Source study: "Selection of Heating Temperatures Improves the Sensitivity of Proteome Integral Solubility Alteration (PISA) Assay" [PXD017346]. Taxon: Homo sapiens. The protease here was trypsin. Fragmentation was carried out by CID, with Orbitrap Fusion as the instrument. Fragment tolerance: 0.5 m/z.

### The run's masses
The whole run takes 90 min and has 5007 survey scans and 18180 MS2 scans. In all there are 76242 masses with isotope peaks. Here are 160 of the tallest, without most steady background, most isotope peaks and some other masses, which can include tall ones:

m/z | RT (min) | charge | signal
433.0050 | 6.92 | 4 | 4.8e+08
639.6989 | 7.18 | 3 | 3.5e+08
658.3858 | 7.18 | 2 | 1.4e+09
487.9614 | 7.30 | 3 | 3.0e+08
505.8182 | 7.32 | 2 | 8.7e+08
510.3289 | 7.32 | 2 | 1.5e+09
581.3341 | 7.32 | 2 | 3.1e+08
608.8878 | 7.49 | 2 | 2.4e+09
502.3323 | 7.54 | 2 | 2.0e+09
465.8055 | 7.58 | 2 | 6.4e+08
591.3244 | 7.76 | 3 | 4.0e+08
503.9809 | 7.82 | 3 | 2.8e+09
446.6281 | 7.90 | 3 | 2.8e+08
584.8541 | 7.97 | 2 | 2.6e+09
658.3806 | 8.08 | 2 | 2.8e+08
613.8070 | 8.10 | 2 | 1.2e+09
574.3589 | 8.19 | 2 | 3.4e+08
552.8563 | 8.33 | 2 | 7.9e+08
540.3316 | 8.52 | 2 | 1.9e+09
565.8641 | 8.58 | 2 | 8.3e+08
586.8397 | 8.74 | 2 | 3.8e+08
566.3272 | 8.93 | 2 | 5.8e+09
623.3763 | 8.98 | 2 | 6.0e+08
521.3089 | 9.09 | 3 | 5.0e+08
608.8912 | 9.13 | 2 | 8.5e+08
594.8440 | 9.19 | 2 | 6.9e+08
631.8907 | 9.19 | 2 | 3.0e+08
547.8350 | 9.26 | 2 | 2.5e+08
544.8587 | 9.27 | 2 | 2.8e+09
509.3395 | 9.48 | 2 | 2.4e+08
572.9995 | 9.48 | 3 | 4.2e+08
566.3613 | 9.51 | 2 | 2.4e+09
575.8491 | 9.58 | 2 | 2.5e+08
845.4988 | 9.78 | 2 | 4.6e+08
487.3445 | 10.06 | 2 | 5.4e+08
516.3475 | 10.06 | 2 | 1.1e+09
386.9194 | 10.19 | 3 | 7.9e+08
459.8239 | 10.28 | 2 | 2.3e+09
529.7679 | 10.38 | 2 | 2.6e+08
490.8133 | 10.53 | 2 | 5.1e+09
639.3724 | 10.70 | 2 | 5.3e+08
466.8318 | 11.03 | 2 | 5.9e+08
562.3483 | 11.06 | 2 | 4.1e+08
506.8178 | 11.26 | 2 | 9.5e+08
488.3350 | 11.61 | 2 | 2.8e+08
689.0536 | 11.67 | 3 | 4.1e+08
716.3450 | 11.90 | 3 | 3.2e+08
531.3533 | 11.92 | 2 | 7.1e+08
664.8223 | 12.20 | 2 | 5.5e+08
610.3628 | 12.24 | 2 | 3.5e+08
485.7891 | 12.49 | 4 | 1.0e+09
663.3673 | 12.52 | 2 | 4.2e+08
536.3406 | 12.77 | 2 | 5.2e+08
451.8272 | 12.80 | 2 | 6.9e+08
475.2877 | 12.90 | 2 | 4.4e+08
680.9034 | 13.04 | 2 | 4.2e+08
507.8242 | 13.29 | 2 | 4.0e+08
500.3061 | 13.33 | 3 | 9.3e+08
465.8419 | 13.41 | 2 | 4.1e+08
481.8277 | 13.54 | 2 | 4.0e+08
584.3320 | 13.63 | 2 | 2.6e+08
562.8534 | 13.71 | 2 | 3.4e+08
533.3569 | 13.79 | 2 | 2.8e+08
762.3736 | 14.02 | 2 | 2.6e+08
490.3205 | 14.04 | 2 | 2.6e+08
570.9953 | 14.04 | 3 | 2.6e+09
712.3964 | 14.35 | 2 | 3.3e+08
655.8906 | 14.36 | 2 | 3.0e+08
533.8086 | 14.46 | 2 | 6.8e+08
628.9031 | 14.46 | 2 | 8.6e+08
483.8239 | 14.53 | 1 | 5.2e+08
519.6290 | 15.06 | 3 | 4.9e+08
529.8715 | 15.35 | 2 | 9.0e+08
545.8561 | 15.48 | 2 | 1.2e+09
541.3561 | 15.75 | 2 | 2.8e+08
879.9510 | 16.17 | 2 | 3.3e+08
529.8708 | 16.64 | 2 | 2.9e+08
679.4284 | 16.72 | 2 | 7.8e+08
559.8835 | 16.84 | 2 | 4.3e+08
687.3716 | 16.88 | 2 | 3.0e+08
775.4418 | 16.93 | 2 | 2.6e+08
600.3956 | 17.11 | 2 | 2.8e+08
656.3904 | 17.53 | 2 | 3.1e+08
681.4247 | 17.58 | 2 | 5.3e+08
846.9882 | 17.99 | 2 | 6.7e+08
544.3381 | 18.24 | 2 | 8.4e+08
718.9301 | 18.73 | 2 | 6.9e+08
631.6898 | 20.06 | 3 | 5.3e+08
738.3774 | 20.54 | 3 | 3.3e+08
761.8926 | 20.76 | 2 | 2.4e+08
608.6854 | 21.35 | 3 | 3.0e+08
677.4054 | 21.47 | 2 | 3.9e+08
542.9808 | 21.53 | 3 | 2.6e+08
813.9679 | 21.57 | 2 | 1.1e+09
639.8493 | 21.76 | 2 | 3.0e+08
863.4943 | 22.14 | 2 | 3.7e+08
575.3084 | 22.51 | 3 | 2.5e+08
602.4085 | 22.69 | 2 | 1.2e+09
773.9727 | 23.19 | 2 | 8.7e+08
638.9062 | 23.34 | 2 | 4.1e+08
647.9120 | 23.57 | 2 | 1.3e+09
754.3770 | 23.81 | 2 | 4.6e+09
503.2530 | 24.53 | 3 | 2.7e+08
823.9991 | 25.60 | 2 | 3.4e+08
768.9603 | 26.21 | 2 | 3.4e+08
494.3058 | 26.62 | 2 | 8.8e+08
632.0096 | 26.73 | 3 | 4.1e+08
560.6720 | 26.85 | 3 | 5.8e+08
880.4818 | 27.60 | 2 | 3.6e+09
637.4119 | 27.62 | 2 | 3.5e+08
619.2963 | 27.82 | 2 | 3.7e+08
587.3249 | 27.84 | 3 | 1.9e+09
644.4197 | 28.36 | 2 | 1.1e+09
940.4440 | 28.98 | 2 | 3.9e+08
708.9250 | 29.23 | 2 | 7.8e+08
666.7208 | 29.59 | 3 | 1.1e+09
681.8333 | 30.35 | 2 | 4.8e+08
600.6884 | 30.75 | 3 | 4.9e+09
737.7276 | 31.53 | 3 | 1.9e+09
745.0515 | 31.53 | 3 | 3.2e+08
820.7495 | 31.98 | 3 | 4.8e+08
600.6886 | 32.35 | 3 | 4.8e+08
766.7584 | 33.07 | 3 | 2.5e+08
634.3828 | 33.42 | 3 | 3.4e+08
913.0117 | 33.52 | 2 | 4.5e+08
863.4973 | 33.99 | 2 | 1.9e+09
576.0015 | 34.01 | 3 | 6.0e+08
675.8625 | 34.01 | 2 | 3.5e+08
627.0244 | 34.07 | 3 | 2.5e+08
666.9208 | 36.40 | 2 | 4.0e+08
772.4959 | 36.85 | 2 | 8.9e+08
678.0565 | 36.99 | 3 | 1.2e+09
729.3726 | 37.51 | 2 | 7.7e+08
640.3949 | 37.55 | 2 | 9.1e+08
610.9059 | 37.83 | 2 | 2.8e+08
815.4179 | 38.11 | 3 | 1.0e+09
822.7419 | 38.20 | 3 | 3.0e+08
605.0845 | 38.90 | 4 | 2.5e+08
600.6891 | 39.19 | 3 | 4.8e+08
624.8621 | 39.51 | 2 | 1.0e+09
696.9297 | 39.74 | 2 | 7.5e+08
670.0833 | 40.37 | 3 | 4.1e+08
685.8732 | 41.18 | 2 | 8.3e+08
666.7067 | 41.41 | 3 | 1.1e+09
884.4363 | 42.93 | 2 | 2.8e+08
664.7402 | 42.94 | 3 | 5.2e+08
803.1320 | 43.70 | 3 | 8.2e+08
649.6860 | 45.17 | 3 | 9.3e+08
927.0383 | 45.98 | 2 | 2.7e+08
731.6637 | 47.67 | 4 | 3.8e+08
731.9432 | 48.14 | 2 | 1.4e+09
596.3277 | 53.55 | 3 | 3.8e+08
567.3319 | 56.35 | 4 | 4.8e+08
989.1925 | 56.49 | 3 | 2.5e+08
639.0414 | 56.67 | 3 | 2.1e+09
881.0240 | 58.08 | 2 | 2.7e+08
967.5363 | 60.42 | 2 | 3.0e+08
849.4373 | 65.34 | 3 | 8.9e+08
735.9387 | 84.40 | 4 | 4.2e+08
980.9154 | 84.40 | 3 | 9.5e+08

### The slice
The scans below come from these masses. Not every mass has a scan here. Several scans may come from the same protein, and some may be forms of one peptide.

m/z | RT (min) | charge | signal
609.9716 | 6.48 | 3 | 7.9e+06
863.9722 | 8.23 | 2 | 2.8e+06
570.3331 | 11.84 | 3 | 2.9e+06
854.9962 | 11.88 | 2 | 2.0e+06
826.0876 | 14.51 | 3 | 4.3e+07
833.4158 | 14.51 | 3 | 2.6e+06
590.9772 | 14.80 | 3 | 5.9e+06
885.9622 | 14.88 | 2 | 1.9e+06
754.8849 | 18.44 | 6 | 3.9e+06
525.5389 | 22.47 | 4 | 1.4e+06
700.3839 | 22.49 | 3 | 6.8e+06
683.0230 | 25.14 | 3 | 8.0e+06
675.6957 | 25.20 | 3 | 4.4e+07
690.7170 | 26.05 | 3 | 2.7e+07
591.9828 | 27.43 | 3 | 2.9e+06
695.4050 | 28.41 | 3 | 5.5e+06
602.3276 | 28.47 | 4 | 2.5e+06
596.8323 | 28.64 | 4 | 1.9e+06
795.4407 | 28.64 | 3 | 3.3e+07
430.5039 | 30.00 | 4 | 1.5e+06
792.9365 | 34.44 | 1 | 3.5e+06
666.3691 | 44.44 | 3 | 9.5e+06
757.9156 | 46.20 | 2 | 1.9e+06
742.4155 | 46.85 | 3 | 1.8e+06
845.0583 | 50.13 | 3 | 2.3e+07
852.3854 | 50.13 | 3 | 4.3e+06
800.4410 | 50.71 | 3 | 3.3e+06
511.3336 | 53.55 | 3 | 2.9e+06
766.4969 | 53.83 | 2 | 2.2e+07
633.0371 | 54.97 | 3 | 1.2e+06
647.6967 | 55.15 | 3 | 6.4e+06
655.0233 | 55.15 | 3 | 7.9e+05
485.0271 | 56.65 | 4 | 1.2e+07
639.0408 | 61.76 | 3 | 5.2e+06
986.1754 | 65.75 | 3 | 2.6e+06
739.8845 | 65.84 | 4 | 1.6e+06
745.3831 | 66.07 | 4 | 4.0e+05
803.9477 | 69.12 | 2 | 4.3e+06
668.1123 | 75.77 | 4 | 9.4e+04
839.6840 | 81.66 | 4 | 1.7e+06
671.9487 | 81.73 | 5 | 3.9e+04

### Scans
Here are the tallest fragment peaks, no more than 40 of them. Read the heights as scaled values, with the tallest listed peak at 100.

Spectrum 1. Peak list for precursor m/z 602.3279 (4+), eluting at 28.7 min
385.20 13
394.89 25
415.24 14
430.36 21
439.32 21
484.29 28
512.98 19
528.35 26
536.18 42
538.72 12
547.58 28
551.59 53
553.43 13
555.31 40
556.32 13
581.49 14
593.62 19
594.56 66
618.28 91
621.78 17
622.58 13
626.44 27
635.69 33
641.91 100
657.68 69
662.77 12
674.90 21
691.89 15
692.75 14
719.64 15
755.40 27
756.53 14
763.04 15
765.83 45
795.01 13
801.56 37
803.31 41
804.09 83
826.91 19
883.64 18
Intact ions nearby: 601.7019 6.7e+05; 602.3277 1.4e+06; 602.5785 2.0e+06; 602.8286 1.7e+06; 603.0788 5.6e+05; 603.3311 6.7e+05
Sequence: unassigned

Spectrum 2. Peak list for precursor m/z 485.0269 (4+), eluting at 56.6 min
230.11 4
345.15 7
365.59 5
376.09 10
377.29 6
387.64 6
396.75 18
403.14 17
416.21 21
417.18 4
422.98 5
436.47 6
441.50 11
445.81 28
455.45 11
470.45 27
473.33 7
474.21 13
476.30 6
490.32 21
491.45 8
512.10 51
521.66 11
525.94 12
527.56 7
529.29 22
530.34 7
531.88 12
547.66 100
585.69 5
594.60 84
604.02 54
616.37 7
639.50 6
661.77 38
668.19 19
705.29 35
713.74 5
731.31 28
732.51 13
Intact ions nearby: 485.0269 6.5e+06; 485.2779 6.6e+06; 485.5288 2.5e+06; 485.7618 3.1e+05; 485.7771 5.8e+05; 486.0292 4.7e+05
Sequence: no peptide assigned

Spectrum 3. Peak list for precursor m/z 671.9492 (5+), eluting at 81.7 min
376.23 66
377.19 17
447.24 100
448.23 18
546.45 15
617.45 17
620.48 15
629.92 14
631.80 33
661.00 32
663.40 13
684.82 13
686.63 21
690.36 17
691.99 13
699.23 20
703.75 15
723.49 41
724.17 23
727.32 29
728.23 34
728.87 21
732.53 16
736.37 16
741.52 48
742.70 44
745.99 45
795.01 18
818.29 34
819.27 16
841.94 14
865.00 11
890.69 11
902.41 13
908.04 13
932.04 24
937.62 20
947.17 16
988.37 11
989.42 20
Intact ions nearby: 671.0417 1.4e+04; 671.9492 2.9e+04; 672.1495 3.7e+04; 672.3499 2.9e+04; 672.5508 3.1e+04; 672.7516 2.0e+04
Sequence: [+229.1629]-FDPTQFQDC[+57.0215]IIQGLTETGTDLEAVAK[+229.1629] (prob. 90%)
Source protein: eIF5-mimic protein 2 (BZW1, Q7L1Q6)
Peak assignments: 376.23: y1; 447.24: y2; 448.23: y2 M+1; 546.45: y3; 617.45: y4 or y10++; 690.36: b4; 732.53: y12++; 818.29: b5; 819.27: b5 M+1; 890.69: b13++; 947.17: b14++

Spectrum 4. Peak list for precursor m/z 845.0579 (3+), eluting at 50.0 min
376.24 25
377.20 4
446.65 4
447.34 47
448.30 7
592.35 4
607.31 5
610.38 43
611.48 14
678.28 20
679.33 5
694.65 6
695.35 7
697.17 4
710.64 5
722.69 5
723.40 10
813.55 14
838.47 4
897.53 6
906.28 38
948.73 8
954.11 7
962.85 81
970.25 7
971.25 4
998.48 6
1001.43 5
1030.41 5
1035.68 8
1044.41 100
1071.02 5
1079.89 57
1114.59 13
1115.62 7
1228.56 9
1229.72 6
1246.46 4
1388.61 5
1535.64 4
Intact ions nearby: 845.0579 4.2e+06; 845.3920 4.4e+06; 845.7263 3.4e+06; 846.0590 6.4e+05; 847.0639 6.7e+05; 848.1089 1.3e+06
Sequence: [+229.1629]-DDFAYC[+57.0215]LNC[+57.0215]FC[+57.0215]DLYAK[+229.1629] (prob. 99%)
Source protein: Four and a half LIM domains protein 2 (FHL2, Q14192)
Peak assignments: 376.24: y1; 377.20: y1 M+1; 447.34: y2; 448.30: y2 M+1; 592.35: y3-H2O; 607.31: b3; 610.38: y3; 611.48: y3 M+1; 678.28: b4; 679.33: b4 M+1; 723.40: y4; 838.47: y5; 906.28: b12++; 962.85: b13++; 998.48: y6; 1001.43: b6; 1044.41: b14++; 1079.89: b15++; 1114.59: b7; 1115.62: b7 M+1; 1228.56: b8; 1229.72: b8 M+1; 1388.61: b9; 1535.64: b10

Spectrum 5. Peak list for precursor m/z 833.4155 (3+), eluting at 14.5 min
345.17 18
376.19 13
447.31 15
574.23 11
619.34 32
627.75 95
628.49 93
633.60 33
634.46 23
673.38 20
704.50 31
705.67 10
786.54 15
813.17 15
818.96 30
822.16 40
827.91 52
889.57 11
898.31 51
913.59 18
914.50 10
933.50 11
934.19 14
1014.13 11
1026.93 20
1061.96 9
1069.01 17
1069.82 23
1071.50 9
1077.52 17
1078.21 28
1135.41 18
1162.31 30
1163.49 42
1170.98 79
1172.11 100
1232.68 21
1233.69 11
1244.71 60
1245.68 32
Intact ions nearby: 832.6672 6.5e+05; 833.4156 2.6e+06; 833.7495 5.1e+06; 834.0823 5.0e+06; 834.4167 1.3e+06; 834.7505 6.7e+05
Sequence: [+229.1629]-DQTVIQNTDGNNNEAWAK[+229.1629] with a sodium ion in place of a proton (+21.982 Da) (unlocalised) (prob. 90%)
Source protein: Serotransferrin (TF, Q29443, Bos taurus), a common contaminant
Peak assignments: 345.17: b1; 376.19: y1; 447.31: y2; 574.23: b3; 633.60: y3 or b9++; 673.38: b4; 704.50: y4; 705.67: y4 M+1; 786.54: b5; 898.31: b14++; 913.59: y14++; 933.50: b15++; 1026.93: b16++; 1061.96: b17++; 1077.52: y17++; 1232.68: y9; 1233.69: y9 M+1

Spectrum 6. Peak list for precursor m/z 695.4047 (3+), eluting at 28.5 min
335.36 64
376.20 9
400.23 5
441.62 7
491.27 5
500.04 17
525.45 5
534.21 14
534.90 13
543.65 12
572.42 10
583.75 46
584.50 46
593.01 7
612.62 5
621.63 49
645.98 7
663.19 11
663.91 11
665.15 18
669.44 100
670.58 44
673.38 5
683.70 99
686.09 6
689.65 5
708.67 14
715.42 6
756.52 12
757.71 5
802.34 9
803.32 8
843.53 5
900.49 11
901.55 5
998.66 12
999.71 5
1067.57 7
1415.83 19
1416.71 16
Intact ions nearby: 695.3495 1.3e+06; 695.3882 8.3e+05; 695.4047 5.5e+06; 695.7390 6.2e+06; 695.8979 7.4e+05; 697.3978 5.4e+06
Sequence: [+229.1629]-AVSLDSPVSVGSSPPVK[+229.1629] (prob. 99%)
Source protein: Nuclear receptor coactivator 3 (NCOA3, Q9Y6Q9)
Peak assignments: 335.36: y4++; 376.20: y1; 400.23: b2; 500.04: b8++; 534.21: b9-H2O++; 543.65: b9++ or y9++; 572.42: y3; 583.75: b10-H2O++; 593.01: b10++; 612.62: b11-H2O++; 621.63: b11++; 665.15: b12++; 669.44: y4; 670.58: y4 M+1; 689.65: prec-H2O+++; 708.67: b13++; 715.42: b5; 756.52: y5; 757.71: y5 M+1; 802.34: b6; 843.53: y6; 900.49: y7; 901.55: y7 M+1; 998.66: b8; 1067.57: b9-H2O; 1415.83: b13; 1416.71: b13 M+1

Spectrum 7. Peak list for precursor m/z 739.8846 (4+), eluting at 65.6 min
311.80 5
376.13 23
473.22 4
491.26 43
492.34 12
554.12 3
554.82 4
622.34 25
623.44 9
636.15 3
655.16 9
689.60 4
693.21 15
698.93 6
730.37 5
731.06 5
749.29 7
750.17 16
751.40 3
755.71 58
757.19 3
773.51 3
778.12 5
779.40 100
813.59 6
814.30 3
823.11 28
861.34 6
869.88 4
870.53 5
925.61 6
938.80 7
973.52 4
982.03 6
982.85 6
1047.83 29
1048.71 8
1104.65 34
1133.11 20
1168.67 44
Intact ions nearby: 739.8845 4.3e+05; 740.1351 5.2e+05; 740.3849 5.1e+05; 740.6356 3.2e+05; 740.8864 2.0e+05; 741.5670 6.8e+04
Sequence: [+229.1629]-YEQAC[+57.0215]ILYNLGALHSMLGAMDK[+229.1629] (prob. 99%)
Source protein: Tyrosine-protein phosphatase non-receptor type 23 (PTPN23, Q9H3S7)
Peak assignments: 311.80: y3++; 376.13: y1; 473.22: y2-H2O; 491.26: y2; 492.34: y2 M+1; 622.34: y3; 623.44: y3 M+1; 655.16: y16+++; 693.21: y4; 730.37: y12++; 750.17: y5; 869.88: b13++; 925.61: y15++; 1047.83: b16++

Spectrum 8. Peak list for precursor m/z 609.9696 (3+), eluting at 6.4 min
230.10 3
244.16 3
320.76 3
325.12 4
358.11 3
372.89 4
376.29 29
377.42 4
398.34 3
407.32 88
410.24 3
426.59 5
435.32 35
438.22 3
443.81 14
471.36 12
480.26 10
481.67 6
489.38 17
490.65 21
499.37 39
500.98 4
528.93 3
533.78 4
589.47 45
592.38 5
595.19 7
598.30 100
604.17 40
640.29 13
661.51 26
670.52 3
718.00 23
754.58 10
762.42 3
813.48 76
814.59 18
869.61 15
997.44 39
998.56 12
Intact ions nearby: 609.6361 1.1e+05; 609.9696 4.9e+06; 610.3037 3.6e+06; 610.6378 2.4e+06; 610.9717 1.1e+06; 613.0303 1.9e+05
Sequence: [+229.1629]-SYC[+57.0215]NDQS[-18.0106]TGDIK[+229.1629] (prob. 80%); alternatively [+229.1629]-SYC[+57.0215]NDQST[-18.0106]GDIK[+229.1629] (prob. 10%)
Source protein: Hypoxanthine-guanine phosphoribosyltransferase (HPRT1, P00492)
Peak assignments for the first candidate: 376.29: y1; 377.42: y1 M+1; 407.32: y6-H2O++; 435.32: b5++; 471.36: y2-H2O or y7-H2O++; 480.26: b2 or y7++; 489.38: y2; 499.37: b6++; 528.93: y8-H2O++; 533.78: b7++; 604.17: prec-H2O+++; 640.29: b3; 661.51: y4; 670.52: b10++; 718.00: b11-H2O++; 762.42: y5; 997.44: b6; 998.56: b6 M+1

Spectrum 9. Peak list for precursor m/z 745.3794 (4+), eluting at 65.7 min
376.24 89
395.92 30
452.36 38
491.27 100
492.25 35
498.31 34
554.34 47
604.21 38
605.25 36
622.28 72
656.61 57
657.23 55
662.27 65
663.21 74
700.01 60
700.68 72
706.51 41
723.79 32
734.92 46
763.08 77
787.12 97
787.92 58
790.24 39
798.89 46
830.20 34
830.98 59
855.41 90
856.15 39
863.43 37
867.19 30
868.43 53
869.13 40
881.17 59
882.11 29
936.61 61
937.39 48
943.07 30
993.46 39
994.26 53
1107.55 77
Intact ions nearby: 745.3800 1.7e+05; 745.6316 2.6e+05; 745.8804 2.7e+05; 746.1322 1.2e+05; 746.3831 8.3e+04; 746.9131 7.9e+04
Sequence: not identified

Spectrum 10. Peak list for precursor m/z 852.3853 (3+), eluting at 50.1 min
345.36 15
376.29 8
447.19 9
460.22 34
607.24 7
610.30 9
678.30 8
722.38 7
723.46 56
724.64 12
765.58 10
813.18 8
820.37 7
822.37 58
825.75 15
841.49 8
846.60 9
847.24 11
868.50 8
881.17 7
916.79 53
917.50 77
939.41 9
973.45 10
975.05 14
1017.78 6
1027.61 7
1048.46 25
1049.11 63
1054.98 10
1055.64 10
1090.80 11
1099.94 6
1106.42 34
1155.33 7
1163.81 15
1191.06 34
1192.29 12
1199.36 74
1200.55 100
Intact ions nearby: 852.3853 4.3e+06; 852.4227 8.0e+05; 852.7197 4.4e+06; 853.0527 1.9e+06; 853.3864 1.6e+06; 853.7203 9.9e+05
Relative to scan 4, the neutral mass is about 21.98 Da heavier. Shared peaks include that scan's b3, b4, y1, y2, y3 and y4. Moved by the same mass, divided by the ion's charge: scan 4's b12++ to 916.79, b14++ to 1054.98, b15++ to 1090.80.
Sequence: [+229.1629]-DDFAYC[+57.0215]LNC[+57.0215]FC[+57.0215]DLYAK[+229.1629] with a sodium ion in place of a proton (+21.982 Da) (unlocalised) (prob. 90%)
Source protein: Four and a half LIM domains protein 2 (FHL2, Q14192)
Peak assignments: 345.36: b1; 376.29: y1; 447.19: y2; 460.22: b2; 607.24: b3; 610.30: y3; 678.30: b4; 723.46: y4; 724.64: y4 M+1; 841.49: b5; 846.60: prec-H2O+++; 916.79: b12++; 939.41: y12++; 973.45: b13++ or a6; 975.05: y13++; 1048.46: y14++; 1054.98: b14++; 1090.80: b15++; 1106.42: y15++

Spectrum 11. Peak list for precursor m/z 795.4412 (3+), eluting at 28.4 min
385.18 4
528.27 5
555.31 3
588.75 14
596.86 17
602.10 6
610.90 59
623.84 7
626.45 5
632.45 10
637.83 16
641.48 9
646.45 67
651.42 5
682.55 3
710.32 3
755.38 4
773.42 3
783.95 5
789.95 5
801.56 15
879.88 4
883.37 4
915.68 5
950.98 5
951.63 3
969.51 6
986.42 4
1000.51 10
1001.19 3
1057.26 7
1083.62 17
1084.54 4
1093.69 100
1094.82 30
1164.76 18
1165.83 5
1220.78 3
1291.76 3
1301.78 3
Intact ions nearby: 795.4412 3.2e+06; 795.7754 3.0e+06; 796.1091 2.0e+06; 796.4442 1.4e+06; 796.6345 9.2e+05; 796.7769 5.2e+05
Sequence: [+229.1629]-NLALC[+57.0215]PANHAPLQEAAVIPR (prob. 99%)
Source protein: Junction plakoglobin (JUP, P14923)
Peak assignments: 385.18: y3; 528.27: b3; 555.31: y5; 610.90: b9++; 626.45: y6; 641.48: b4; 646.45: b10++; 651.42: y12++; 755.38: y7; 801.56: b5; 915.68: b15++; 950.98: b16++; 969.51: b7; 1000.51: b17++; 1057.26: b18++; 1083.62: b8; 1084.54: b8 M+1; 1093.69: y10; 1094.82: y10 M+1; 1164.76: y11; 1165.83: y11 M+1; 1220.78: b9; 1291.76: b10; 1301.78: y12

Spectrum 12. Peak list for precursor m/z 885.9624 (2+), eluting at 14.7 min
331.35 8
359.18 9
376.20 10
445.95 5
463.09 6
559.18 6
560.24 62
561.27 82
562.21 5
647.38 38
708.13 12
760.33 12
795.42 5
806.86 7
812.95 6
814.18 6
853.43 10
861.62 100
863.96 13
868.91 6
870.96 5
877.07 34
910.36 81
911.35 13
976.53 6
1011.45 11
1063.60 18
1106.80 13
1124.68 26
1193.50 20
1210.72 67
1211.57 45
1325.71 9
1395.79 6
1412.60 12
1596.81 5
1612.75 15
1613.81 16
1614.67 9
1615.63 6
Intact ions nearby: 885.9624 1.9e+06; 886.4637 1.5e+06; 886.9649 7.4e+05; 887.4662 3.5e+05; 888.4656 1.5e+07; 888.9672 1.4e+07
Sequence: [+229.1629]-ESDFSDTLSPSK[+229.1629] (prob. 99%)
Source protein: Sarcolemmal membrane-associated protein (SLMAP, Q14BN4)
Peak assignments: 331.35: a1; 359.18: b1; 376.20: y1; 463.09: y2; 560.24: y3; 561.27: b3; 562.21: b3 M+1; 647.38: y4; 708.13: b4; 760.33: y5; 795.42: b5; 861.62: y6; 877.07: prec-H2O++; 910.36: b6; 911.35: b6 M+1; 976.53: y7; 1011.45: b7; 1063.60: y8; 1124.68: b8; 1193.50: b9-H2O; 1210.72: y9; 1325.71: y10; 1412.60: y11

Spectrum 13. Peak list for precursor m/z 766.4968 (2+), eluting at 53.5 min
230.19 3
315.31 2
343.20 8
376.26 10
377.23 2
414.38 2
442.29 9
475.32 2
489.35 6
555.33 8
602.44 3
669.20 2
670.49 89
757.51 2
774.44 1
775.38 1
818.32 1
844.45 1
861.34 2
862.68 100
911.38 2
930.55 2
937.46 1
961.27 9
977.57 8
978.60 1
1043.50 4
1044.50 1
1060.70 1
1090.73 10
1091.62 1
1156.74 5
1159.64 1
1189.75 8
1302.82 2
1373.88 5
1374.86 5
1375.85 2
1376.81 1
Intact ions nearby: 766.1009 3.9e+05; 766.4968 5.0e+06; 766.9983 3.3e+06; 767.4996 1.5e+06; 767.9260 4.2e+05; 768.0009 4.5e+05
Sequence: [+229.1629]-LVLDPYLLK[+229.1629] (prob. 99%)
Source protein: Small ribosomal subunit protein uS17m (MRPS17, Q9Y2R5)
Peak assignments: 315.31: a1; 343.20: b1; 376.26: y1; 377.23: y1 M+1; 442.29: b2; 489.35: y2; 555.33: b3; 602.44: y3; 670.49: b4; 862.68: y5; 930.55: b6; 977.57: y6; 978.60: y6 M+1; 1043.50: b7; 1044.50: b7 M+1; 1090.73: y7; 1091.62: y7 M+1; 1156.74: b8; 1189.75: y8

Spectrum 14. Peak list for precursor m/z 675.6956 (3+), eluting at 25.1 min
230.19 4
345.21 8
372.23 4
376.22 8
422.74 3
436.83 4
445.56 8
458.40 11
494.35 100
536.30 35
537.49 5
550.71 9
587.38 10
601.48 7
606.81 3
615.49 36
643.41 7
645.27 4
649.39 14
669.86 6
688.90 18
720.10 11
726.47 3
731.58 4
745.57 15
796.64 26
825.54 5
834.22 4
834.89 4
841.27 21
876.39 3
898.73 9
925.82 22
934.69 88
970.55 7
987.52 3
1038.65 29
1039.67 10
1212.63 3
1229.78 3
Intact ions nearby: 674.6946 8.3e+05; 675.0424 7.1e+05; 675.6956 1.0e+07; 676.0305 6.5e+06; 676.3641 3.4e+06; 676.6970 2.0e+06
Sequence: [+229.1629]-DIEREDIEFIC[+57.0215]K[+229.1629] (prob. 99%)
Source protein: T-complex protein 1 subunit delta (CCT4, P50991)
Peak assignments: 345.21: b1; 372.23: b4++; 376.22: y1; 436.83: b5++; 458.40: b2; 494.35: b6++; 536.30: y2; 537.49: y2 M+1; 550.71: b7++; 587.38: b3; 615.49: b8++; 649.39: y3; 669.86: prec-H2O+++; 688.90: b9++; 720.10: y9++; 726.47: b4-NH3; 745.57: b10++; 796.64: y4; 825.54: b11++; 841.27: y11++; 925.82: y5; 970.55: b6-NH3; 987.52: b6; 1038.65: y6; 1039.67: y6 M+1; 1212.63: b8-NH3; 1229.78: b8

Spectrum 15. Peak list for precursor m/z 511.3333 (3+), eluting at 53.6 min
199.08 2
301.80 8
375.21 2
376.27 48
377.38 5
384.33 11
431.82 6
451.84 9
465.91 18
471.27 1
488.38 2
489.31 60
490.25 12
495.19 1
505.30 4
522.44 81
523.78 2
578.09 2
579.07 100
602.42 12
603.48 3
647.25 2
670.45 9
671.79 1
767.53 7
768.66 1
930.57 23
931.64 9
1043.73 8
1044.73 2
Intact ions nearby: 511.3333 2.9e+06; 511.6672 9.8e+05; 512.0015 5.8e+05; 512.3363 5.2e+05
The same neutral mass as scan 13, at another charge and at about the same time. The peaks in common include scan 13's b4, b6, b7, y1 and y3.
Sequence: [+229.1629]-LVLDPYLLK[+229.1629] (prob. 99%)
Source protein: Small ribosomal subunit protein uS17m (MRPS17, Q9Y2R5)
Peak assignments: 301.80: y3++; 376.27: y1; 377.38: y1 M+1; 384.33: b5++; 431.82: y5++; 465.91: b6++; 489.31: y2 or y6++; 505.30: prec-H2O+++; 522.44: b7++; 579.07: b8++; 602.42: y3; 603.48: y3 M+1; 670.45: b4; 767.53: b5; 768.66: b5 M+1; 930.57: b6; 931.64: b6 M+1; 1043.73: b7; 1044.73: b7 M+1

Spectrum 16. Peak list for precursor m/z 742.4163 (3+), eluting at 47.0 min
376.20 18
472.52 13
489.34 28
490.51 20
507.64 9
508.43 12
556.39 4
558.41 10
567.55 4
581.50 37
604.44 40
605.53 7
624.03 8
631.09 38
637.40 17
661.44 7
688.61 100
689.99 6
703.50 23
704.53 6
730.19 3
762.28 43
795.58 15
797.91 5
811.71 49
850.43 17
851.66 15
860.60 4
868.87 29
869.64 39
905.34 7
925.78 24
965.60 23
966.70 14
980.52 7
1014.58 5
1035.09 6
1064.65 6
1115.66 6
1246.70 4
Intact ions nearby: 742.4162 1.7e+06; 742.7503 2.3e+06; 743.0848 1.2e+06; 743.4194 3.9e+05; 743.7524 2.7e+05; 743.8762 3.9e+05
Sequence: [+229.1629]-RGSEGGVAAFVDFVDIK[+229.1629] (prob. 99%)
Source protein: Msx2-interacting protein (SPEN, Q96T58)
Peak assignments: 376.20: y1; 472.52: b8++; 489.34: y2; 507.64: b9++; 581.50: b10++; 604.44: y3; 605.53: y3 M+1; 631.09: b11++; 688.61: b12++; 703.50: y4; 704.53: y4 M+1; 762.28: b13++; 811.71: b14++; 850.43: y5; 868.87: b15++; 925.78: b16++; 965.60: y6; 966.70: y6 M+1; 1014.58: b9; 1064.65: y7

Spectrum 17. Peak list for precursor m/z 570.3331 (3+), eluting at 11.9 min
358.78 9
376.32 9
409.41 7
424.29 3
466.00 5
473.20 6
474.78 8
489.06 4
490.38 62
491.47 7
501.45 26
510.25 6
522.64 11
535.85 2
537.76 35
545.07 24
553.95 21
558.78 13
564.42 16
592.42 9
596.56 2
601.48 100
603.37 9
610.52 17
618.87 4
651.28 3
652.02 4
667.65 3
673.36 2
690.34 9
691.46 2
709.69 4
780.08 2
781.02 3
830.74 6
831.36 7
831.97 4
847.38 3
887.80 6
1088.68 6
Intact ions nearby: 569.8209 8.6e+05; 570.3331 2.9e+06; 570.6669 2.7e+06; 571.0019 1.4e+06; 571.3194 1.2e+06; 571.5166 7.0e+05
Sequence: [+229.1629]-TSQTSLTASINK[+229.1629] (prob. 90%)
Source protein: Soluble lamin-associated protein of 75 kDa (FAM169A, Q9Y6X4)
Peak assignments: 376.32: y1; 424.29: b6++; 473.20: y2-NH3; 474.78: b7++; 490.38: y2; 491.47: y2 M+1; 501.45: b8-H2O++; 510.25: b8++; 545.07: b9-H2O++; 553.95: b9++; 564.42: prec-H2O+++; 601.48: b10-H2O++; 603.37: y3; 610.52: b10++; 667.65: b11++; 673.36: y4-NH3; 690.34: y4; 691.46: y4 M+1; 847.38: b6; 1088.68: b9-H2O

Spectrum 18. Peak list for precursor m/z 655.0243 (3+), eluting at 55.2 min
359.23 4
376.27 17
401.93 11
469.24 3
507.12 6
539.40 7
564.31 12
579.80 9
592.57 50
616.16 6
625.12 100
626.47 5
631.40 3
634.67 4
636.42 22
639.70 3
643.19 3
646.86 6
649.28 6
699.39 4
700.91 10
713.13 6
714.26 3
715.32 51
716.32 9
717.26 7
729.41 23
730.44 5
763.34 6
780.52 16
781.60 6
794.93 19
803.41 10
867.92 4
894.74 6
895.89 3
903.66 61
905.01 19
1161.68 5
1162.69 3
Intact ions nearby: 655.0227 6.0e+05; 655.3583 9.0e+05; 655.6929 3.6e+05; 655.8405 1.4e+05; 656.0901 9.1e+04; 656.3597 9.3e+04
Sequence: none found

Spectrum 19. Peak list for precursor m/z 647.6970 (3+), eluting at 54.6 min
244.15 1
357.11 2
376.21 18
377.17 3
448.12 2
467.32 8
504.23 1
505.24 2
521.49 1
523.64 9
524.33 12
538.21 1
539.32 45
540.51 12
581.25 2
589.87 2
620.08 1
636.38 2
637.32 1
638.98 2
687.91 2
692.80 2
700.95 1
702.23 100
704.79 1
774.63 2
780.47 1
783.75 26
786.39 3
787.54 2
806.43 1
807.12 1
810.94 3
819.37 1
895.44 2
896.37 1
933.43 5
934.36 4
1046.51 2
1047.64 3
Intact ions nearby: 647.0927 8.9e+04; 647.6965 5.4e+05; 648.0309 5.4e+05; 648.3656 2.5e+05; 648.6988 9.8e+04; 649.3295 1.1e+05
Sequence: [+229.1629]-EQLDAFIDQLYK[+229.1629] (prob. 99%)
Source protein: Protein-lysine N-trimethyltransferase SMYD5 (SMYD5, Q6GMV2)
Peak assignments: 376.21: y1; 377.17: y1 M+1; 467.32: b6++; 523.64: b7++; 539.32: y2; 540.51: y2 M+1; 581.25: b8++; 636.38: b9-H2O++; 702.23: b10++; 783.75: b11++; 786.39: b5; 787.54: b5 M+1; 933.43: b6; 934.36: b6 M+1; 1046.51: b7

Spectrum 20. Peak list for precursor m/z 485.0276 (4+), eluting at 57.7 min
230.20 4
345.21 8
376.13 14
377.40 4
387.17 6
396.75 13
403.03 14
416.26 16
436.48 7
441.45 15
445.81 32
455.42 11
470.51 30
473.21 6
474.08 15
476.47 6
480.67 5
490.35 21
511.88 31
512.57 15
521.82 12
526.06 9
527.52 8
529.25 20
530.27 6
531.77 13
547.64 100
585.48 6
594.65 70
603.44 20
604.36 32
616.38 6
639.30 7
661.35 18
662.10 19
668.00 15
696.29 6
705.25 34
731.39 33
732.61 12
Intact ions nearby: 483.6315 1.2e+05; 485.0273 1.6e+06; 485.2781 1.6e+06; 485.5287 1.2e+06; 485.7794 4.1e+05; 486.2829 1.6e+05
Sequence: no reliable match

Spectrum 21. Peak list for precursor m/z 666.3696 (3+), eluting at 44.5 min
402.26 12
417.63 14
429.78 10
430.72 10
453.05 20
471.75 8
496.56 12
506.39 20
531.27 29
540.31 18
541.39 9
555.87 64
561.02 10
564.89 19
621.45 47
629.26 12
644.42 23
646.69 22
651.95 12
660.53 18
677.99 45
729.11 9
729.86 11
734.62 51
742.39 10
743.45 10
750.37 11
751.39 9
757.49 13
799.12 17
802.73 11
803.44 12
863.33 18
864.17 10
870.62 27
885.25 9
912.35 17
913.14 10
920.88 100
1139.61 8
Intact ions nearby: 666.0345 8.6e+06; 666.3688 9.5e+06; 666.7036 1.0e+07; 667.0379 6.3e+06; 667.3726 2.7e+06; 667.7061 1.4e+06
Sequence: [+229.1629]-YFPLTASEVLSMRPR picked at isotope +1 (prob. 80%)
Source protein: Ankyrin repeat and SAM domain-containing protein 1A (ANKS1A, Q92625), if the peptide is right
Peak assignments: 429.78: y7++; 540.31: b2; 561.02: b8-H2O++; 629.26: y5-NH3; 729.11: y13++; 742.39: y6-NH3; 750.37: b4; 802.73: y14++; 863.33: b13++

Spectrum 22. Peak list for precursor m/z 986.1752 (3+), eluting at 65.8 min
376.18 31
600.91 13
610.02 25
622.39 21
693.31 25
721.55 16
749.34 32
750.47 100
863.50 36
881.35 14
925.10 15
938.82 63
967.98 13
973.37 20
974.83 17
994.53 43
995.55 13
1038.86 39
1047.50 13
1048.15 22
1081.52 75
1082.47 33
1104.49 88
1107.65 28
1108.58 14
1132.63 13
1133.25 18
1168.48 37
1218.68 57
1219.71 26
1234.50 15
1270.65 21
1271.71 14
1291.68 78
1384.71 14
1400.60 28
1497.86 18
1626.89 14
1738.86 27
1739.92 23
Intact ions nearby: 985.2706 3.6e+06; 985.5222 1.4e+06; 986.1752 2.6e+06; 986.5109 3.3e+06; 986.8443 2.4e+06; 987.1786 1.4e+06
Same neutral mass as scan 7, at another charge and at about the same time. The peaks in common include scan 7's b16++, y1, y3, y4 and y5.
Sequence: [+229.1629]-YEQAC[+57.0215]ILYNLGALHSMLGAMDK[+229.1629] (prob. 99%)
Source protein: Tyrosine-protein phosphatase non-receptor type 23 (PTPN23, Q9H3S7)
Peak assignments: 376.18: y1; 610.02: y9++; 622.39: y3; 693.31: y4; 721.55: b4 or y12-H2O++; 750.47: y5; 863.50: y6; 881.35: b5; 938.82: b14++; 994.53: y7 or b6; 1038.86: y17++; 1047.50: b16++; 1081.52: y8; 1082.47: y8 M+1; 1104.49: b17++; 1107.65: b7; 1108.58: b7 M+1; 1132.63: b18++; 1168.48: b19++; 1218.68: y9; 1219.71: y9 M+1; 1270.65: b8; 1271.71: b8 M+1; 1384.71: b9; 1497.86: b10; 1738.86: b13; 1739.92: b13 M+1

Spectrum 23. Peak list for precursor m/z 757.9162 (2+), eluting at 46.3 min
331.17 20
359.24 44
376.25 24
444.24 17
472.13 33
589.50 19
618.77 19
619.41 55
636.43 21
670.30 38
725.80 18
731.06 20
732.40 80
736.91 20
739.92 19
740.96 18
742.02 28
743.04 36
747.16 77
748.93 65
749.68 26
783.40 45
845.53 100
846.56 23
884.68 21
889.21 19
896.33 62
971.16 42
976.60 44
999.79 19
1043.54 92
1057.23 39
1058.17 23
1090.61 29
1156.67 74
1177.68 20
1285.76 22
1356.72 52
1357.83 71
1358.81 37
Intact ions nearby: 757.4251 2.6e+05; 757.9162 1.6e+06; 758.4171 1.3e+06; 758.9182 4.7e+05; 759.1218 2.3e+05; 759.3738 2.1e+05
Sequence: [+229.1629]-ELFLIMNSYR (prob. 99%)
Source protein: U3 small nucleolar RNA-associated protein 25 homolog (UTP25, Q68CQ4)
Peak assignments: 331.17: a1; 359.24: b1; 444.24: a2; 619.41: b3; 670.30: y5; 732.40: b4; 748.93: prec-H2O++; 783.40: y6; 845.53: b5; 846.56: b5 M+1; 896.33: y7; 976.60: b6; 1043.54: y8; 1090.61: b7; 1156.67: y9; 1177.68: b8

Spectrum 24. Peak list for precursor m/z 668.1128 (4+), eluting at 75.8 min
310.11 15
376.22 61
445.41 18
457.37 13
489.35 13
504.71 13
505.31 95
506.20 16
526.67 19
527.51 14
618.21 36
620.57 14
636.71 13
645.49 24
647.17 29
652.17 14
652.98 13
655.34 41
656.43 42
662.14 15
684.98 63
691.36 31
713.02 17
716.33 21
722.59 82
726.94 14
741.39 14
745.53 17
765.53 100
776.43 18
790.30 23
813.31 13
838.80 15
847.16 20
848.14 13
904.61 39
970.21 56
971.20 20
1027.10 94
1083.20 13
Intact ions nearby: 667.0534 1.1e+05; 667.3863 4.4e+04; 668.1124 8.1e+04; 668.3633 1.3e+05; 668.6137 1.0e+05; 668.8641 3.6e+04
Sequence: [+229.1629]-AEAFQLYQEAAQLDMLLEK[+229.1629] (prob. 90%)
Source protein: Flotillin-1 (FLOT1, O75955)
Peak assignments: 376.22: y1; 445.41: b6++; 489.35: y6++; 505.31: y2; 506.20: y2 M+1; 618.21: y3; 645.49: y9++; 655.34: b9++; 745.53: y11++; 776.43: b5; 790.30: b12++; 847.16: b13++; 904.61: b14++; 970.21: b15++; 1083.20: b17++

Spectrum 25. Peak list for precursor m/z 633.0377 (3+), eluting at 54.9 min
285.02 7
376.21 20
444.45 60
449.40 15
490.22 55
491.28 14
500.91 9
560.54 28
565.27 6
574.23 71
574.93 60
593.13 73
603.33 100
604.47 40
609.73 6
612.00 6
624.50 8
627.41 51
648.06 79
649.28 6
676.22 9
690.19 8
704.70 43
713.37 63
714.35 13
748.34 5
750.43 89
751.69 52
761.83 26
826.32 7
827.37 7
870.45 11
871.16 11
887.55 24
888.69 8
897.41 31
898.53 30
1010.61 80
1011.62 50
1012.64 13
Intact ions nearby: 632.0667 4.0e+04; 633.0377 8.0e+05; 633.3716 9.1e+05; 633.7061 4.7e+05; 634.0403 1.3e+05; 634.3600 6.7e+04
Sequence: [+229.1629]-DALS[-18.0106]DLALHFLNK[+229.1629] (prob. 30%); alternatively [+229.1629]-D[-18.0106]ALSDLALHFLNK[+229.1629] (prob. 30%); alternatively [+229.1629]-DALSD[-18.0106]LALHFLNK[+229.1629] (prob. 25%)
Source protein: T-complex protein 1 subunit delta (CCT4, P50991)
Peak assignments for the first candidate: 376.21: y1; 444.45: y5++; 449.40: b7++; 490.22: y2; 491.28: y2 M+1; 500.91: y6++; 565.27: b9-H2O++; 574.23: b9++; 593.13: y8++; 603.33: y3; 604.47: y3 M+1; 648.06: b10++; 704.70: b11++; 713.37: b5; 714.35: b5 M+1; 750.43: y4; 761.83: b12++; 826.32: b6; 870.45: y5-NH3; 887.55: y5; 888.69: y5 M+1; 897.41: b7; 1010.61: b8; 1011.62: b8 M+1

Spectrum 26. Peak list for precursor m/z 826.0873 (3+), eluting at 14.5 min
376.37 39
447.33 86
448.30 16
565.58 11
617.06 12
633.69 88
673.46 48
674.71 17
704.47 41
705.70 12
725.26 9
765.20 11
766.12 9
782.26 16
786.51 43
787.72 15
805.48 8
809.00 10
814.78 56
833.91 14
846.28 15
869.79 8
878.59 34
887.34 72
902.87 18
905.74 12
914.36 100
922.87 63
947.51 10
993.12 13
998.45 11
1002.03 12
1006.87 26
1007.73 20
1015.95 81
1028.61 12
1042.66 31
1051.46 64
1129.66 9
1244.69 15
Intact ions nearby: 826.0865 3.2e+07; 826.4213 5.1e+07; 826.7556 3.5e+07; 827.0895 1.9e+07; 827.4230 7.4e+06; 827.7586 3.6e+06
Compared with scan 5, the neutral mass is about 21.98 Da lighter. The peaks in common include that scan's b4, b5, y1, y2 and y4. Moved by the same mass, divided by the ion's charge: scan 5's b14++ to 887.34, b15++ to 922.87, b16++ to 1015.95, b17++ to 1051.46, y14++ to 902.87.
Sequence: [+229.1629]-DQTVIQNTDGNNNEAWAK[+229.1629] (prob. 99%)
Source protein: Serotransferrin (TF, Q29443, Bos taurus), a common contaminant
Peak assignments: 376.37: y1; 447.33: y2; 448.30: y2 M+1; 565.58: b8++; 617.06: y9++; 673.46: b4; 704.47: y4; 725.26: y11++; 782.26: y12++; 786.51: b5; 846.28: y13++; 887.34: b14++; 902.87: y14++; 922.87: b15++; 947.51: y6; 1015.95: b16++; 1028.61: b7; 1051.46: b17++; 1129.66: b8; 1244.69: b9

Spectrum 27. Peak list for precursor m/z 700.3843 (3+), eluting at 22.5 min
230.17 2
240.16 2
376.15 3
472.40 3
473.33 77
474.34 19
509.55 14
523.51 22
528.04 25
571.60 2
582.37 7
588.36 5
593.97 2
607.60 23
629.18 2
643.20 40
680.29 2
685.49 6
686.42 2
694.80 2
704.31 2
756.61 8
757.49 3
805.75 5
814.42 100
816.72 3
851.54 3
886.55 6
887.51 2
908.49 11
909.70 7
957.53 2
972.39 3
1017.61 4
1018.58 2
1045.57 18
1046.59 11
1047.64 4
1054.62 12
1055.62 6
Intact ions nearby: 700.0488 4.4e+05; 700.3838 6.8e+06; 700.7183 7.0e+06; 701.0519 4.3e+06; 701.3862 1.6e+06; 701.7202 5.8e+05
Sequence: [+229.1629]-MITEFGHPAAINDPK[+229.1629] (prob. 99%)
Source protein: WD repeat-containing protein WRAP73 (WRAP73, Q9P2S5)
Peak assignments: 376.15: y1; 473.33: y2; 523.51: b7++; 528.04: y8++; 588.36: y3; 607.60: b9++; 643.20: b10++; 685.49: y4-NH3; 704.31: b4; 756.61: b12++; 851.54: b5; 886.55: y6; 887.51: y6 M+1; 908.49: b6; 957.53: y7; 1045.57: b7; 1046.59: b7 M+1; 1054.62: y8; 1055.62: y8 M+1

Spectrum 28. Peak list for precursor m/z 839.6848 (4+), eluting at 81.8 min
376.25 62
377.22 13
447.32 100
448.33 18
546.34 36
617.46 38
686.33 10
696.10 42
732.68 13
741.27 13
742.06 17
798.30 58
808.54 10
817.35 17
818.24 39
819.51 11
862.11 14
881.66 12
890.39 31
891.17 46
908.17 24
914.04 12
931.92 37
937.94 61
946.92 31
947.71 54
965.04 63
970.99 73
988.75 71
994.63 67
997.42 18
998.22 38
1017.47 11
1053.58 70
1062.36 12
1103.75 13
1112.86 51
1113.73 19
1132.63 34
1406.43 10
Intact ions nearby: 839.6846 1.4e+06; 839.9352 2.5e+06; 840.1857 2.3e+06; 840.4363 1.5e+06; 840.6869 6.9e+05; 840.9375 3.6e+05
Same neutral mass as scan 3, at another charge and at about the same time. The peaks in common include that scan's b13++, b14++, y1, y2 and y3.
Sequence: [+229.1629]-FDPTQFQDC[+57.0215]IIQGLTETGTDLEAVAK[+229.1629] (prob. 99%)
Source protein: eIF5-mimic protein 2 (BZW1, Q7L1Q6)
Peak assignments: 376.25: y1; 447.32: y2; 448.33: y2 M+1; 546.34: y3; 617.46: y4; 808.54: y14-H2O++; 817.35: y14++; 862.11: b12++; 881.66: y15++ or b13-H2O++; 890.39: b13++; 937.94: y16++ or b14-H2O++; 946.92: b14++; 988.75: b15-H2O++; 994.63: y17++; 997.42: b15++; 1062.36: b16++; 1103.75: b17-H2O++; 1112.86: b17++; 1132.63: y9

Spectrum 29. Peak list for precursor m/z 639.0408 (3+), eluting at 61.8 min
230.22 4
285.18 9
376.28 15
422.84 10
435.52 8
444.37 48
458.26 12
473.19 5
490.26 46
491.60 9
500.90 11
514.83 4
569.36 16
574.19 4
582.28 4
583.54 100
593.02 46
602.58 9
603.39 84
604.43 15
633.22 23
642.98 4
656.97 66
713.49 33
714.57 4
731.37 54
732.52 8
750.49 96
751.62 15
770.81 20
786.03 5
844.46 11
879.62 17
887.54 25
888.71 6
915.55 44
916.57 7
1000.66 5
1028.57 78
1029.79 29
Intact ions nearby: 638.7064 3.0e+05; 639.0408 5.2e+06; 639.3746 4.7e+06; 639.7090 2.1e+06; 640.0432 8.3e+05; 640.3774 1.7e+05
Sequence: [+229.1629]-DALSDLALHFLNK[+229.1629] (prob. 99%)
Source protein: T-complex protein 1 subunit delta (CCT4, P50991)
Peak assignments: 376.28: y1; 422.84: b6++; 444.37: y5++; 458.26: b7++; 490.26: y2; 500.90: y6++ or y11+++; 514.83: b8++; 583.54: b9++; 593.02: y8++; 603.39: y3; 604.43: y3 M+1; 633.22: prec-H2O+++; 656.97: b10++; 713.49: b11++; 731.37: b5; 732.52: b5 M+1; 750.49: y4; 751.62: y4 M+1; 770.81: b12++; 786.03: y12++; 844.46: b6; 887.54: y5; 888.71: y5 M+1; 915.55: b7; 916.57: b7 M+1; 1000.66: y6; 1028.57: b8

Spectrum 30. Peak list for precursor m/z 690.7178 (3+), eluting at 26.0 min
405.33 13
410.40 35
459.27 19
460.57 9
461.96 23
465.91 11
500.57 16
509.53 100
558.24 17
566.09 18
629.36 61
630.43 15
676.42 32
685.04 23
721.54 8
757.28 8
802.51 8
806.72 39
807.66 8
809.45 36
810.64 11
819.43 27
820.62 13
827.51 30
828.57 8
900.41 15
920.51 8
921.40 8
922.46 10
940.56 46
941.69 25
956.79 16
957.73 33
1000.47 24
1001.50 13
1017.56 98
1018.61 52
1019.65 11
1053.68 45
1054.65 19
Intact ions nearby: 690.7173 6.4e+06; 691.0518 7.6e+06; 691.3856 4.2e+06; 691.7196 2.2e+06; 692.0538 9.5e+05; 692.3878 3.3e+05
Sequence: [+229.1629]-NDVAPTIIPTPMYRPR (prob. 99%)
Source protein: Cadherin-3 (CDH3, P22223)
Peak assignments: 410.40: y6++ or y3-H2O; 459.27: b2; 509.53: y8++; 558.24: b3; 566.09: y9++; 629.36: b4; 630.43: b4 M+1; 685.04: prec-H2O+++; 721.54: y12++; 757.28: y13++; 802.51: y6-NH3; 806.72: y14++; 809.45: b6-H2O; 810.64: b6-H2O M+1; 819.43: y6; 820.62: y6 M+1; 827.51: b6; 828.57: b6 M+1; 900.41: b14++; 920.51: y7; 922.46: b7-H2O; 940.56: b7; 941.69: b7 M+1; 1017.56: y8; 1018.61: y8 M+1; 1053.68: b8; 1054.65: b8 M+1

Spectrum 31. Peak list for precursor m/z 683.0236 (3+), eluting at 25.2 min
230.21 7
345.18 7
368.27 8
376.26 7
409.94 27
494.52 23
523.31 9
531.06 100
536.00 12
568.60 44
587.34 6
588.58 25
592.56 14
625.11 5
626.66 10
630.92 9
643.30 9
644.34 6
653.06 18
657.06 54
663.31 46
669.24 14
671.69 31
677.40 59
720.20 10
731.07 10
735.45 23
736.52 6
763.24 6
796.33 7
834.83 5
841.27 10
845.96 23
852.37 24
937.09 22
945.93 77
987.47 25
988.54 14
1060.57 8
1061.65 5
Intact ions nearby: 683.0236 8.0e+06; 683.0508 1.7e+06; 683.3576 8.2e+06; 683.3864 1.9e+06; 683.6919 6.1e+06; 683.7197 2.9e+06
Compared with scan 14, the neutral mass is about 21.98 Da heavier. Shared peaks include scan 14's b1, b3, b6, b6++, y1 and y4. Moved by the same mass, divided by the ion's charge: that scan's b8++ to 626.66, y6 to 1060.57, y9++ to 731.07, y11++ to 852.37.
Sequence: [+229.1629]-DIEREDIEFIC[+57.0215]K[+229.1629] with a sodium ion in place of a proton (+21.982 Da) (unlocalised) (prob. 90%)
Source protein: T-complex protein 1 subunit delta (CCT4, P50991)
Peak assignments: 345.18: b1; 376.26: y1; 494.52: b6++; 531.06: y6++; 568.60: y11+++; 587.34: b3; 588.58: y7++; 626.66: b8++; 653.06: y8++; 677.40: prec-H2O+++; 731.07: y9++; 796.33: y4; 852.37: y11++; 987.47: b6; 988.54: b6 M+1; 1060.57: y6; 1061.65: y6 M+1

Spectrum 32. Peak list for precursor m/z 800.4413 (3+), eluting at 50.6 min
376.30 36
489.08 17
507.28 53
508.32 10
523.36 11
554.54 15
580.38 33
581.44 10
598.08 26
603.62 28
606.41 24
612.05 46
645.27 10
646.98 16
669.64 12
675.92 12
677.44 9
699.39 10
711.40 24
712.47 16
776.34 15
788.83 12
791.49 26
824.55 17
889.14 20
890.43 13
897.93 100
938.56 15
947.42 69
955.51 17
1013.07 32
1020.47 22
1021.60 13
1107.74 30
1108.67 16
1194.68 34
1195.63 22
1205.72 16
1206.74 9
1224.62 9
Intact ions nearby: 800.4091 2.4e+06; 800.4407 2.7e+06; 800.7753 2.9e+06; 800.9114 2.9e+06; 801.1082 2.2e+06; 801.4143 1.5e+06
Sequence: [+229.1629]-VSQYSSLLSPMSVNAVMK[+229.1629] (prob. 99%)
Source protein: T-complex protein 1 subunit delta (CCT4, P50991)
Peak assignments: 376.30: y1; 507.28: y2; 508.32: y2 M+1; 598.08: b9++; 603.62: y9++; 606.41: y3; 646.98: y10++; 677.44: y4; 776.34: b5-H2O; 791.49: y5; 890.43: y6; 897.93: b15++; 947.42: b16++; 1107.74: b8; 1108.67: y8; 1194.68: b9; 1195.63: b9 M+1; 1205.72: y9; 1206.74: y9 M+1

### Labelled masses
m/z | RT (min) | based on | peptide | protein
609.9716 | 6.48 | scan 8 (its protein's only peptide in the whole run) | [+229.1629]-SYC[+57.0215]NDQS[-18.0106]TGDIK[+229.1629] (site uncertain) | HPRT1 (rests on one peptide)
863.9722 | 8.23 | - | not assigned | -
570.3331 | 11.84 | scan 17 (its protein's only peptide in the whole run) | [+229.1629]-TSQTSLTASINK[+229.1629] | FAM169A (rests on one peptide)
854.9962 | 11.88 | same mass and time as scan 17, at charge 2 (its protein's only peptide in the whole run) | [+229.1629]-TSQTSLTASINK[+229.1629] | FAM169A (rests on one peptide)
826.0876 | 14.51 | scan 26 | [+229.1629]-DQTVIQNTDGNNNEAWAK[+229.1629] | TF of Bos taurus, a contaminant
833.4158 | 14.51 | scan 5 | [+229.1629]-DQTVIQNTDGNNNEAWAK[+229.1629] plus a sodium ion in place of a proton (+21.982 Da), site not determined | TF of Bos taurus, a contaminant
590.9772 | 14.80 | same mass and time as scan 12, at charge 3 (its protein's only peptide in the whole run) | [+229.1629]-ESDFSDTLSPSK[+229.1629] | SLMAP (rests on one peptide)
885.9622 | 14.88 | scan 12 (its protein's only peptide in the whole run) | [+229.1629]-ESDFSDTLSPSK[+229.1629] | SLMAP (rests on one peptide)
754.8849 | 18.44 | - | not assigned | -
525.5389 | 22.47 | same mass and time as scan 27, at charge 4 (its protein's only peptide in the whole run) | [+229.1629]-MITEFGHPAAINDPK[+229.1629] | WRAP73 (rests on one peptide)
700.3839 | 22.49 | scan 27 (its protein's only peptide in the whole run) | [+229.1629]-MITEFGHPAAINDPK[+229.1629] | WRAP73 (rests on one peptide)
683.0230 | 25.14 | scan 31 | [+229.1629]-DIEREDIEFIC[+57.0215]K[+229.1629] + a sodium ion in place of a proton (+21.982 Da) (site open) | CCT4
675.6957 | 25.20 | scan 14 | [+229.1629]-DIEREDIEFIC[+57.0215]K[+229.1629] | CCT4
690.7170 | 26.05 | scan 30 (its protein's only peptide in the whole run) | [+229.1629]-NDVAPTIIPTPMYRPR | CDH3 (rests on one peptide)
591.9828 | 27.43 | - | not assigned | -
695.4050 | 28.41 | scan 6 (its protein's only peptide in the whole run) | [+229.1629]-AVSLDSPVSVGSSPPVK[+229.1629] | NCOA3 (rests on one peptide)
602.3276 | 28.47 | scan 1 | not assigned | -
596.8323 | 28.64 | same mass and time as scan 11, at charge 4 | [+229.1629]-NLALC[+57.0215]PANHAPLQEAAVIPR | JUP
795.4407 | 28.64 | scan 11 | [+229.1629]-NLALC[+57.0215]PANHAPLQEAAVIPR | JUP
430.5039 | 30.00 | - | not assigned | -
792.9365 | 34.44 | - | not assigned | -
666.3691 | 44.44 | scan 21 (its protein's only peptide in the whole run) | [+229.1629]-YFPLTASEVLSMRPR picked at isotope +1 (uncertain) | ANKS1A, if the peptide is right (rests on one peptide)
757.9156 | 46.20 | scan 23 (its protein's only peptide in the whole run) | [+229.1629]-ELFLIMNSYR | UTP25 (rests on one peptide)
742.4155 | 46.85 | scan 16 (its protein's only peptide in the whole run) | [+229.1629]-RGSEGGVAAFVDFVDIK[+229.1629] | SPEN (rests on one peptide)
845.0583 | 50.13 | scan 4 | [+229.1629]-DDFAYC[+57.0215]LNC[+57.0215]FC[+57.0215]DLYAK[+229.1629] | FHL2
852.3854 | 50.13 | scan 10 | [+229.1629]-DDFAYC[+57.0215]LNC[+57.0215]FC[+57.0215]DLYAK[+229.1629] with a sodium ion in place of a proton (+21.982 Da) (unlocalised) | FHL2
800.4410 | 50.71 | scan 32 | [+229.1629]-VSQYSSLLSPMSVNAVMK[+229.1629] | CCT4
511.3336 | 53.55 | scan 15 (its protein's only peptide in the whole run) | [+229.1629]-LVLDPYLLK[+229.1629] | MRPS17 (rests on one peptide)
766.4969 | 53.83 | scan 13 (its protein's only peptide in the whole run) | [+229.1629]-LVLDPYLLK[+229.1629] | MRPS17 (rests on one peptide)
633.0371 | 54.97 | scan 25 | [+229.1629]-DALS[-18.0106]DLALHFLNK[+229.1629] (site uncertain) | CCT4
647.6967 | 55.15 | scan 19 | [+229.1629]-EQLDAFIDQLYK[+229.1629] | SMYD5
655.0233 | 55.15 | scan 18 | not assigned | -
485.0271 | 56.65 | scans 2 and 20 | not assigned | -
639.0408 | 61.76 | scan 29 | [+229.1629]-DALSDLALHFLNK[+229.1629] | CCT4
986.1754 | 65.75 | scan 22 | [+229.1629]-YEQAC[+57.0215]ILYNLGALHSMLGAMDK[+229.1629] | PTPN23
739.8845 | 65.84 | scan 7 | [+229.1629]-YEQAC[+57.0215]ILYNLGALHSMLGAMDK[+229.1629] | PTPN23
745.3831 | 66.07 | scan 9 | not assigned | -
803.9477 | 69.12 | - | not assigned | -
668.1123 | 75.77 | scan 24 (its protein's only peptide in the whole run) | [+229.1629]-AEAFQLYQEAAQLDMLLEK[+229.1629] | FLOT1 (rests on one peptide)
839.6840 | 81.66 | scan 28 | [+229.1629]-FDPTQFQDC[+57.0215]IIQGLTETGTDLEAVAK[+229.1629] | BZW1
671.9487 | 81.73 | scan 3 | [+229.1629]-FDPTQFQDC[+57.0215]IIQGLTETGTDLEAVAK[+229.1629] | BZW1

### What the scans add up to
- Scans 14, 25, 29, 31 and 32: 3 peptides of T-complex protein 1 subunit delta (CCT4, P50991). These scans cover residues 176-193, 307-319 and 327-338 of its 539 residues.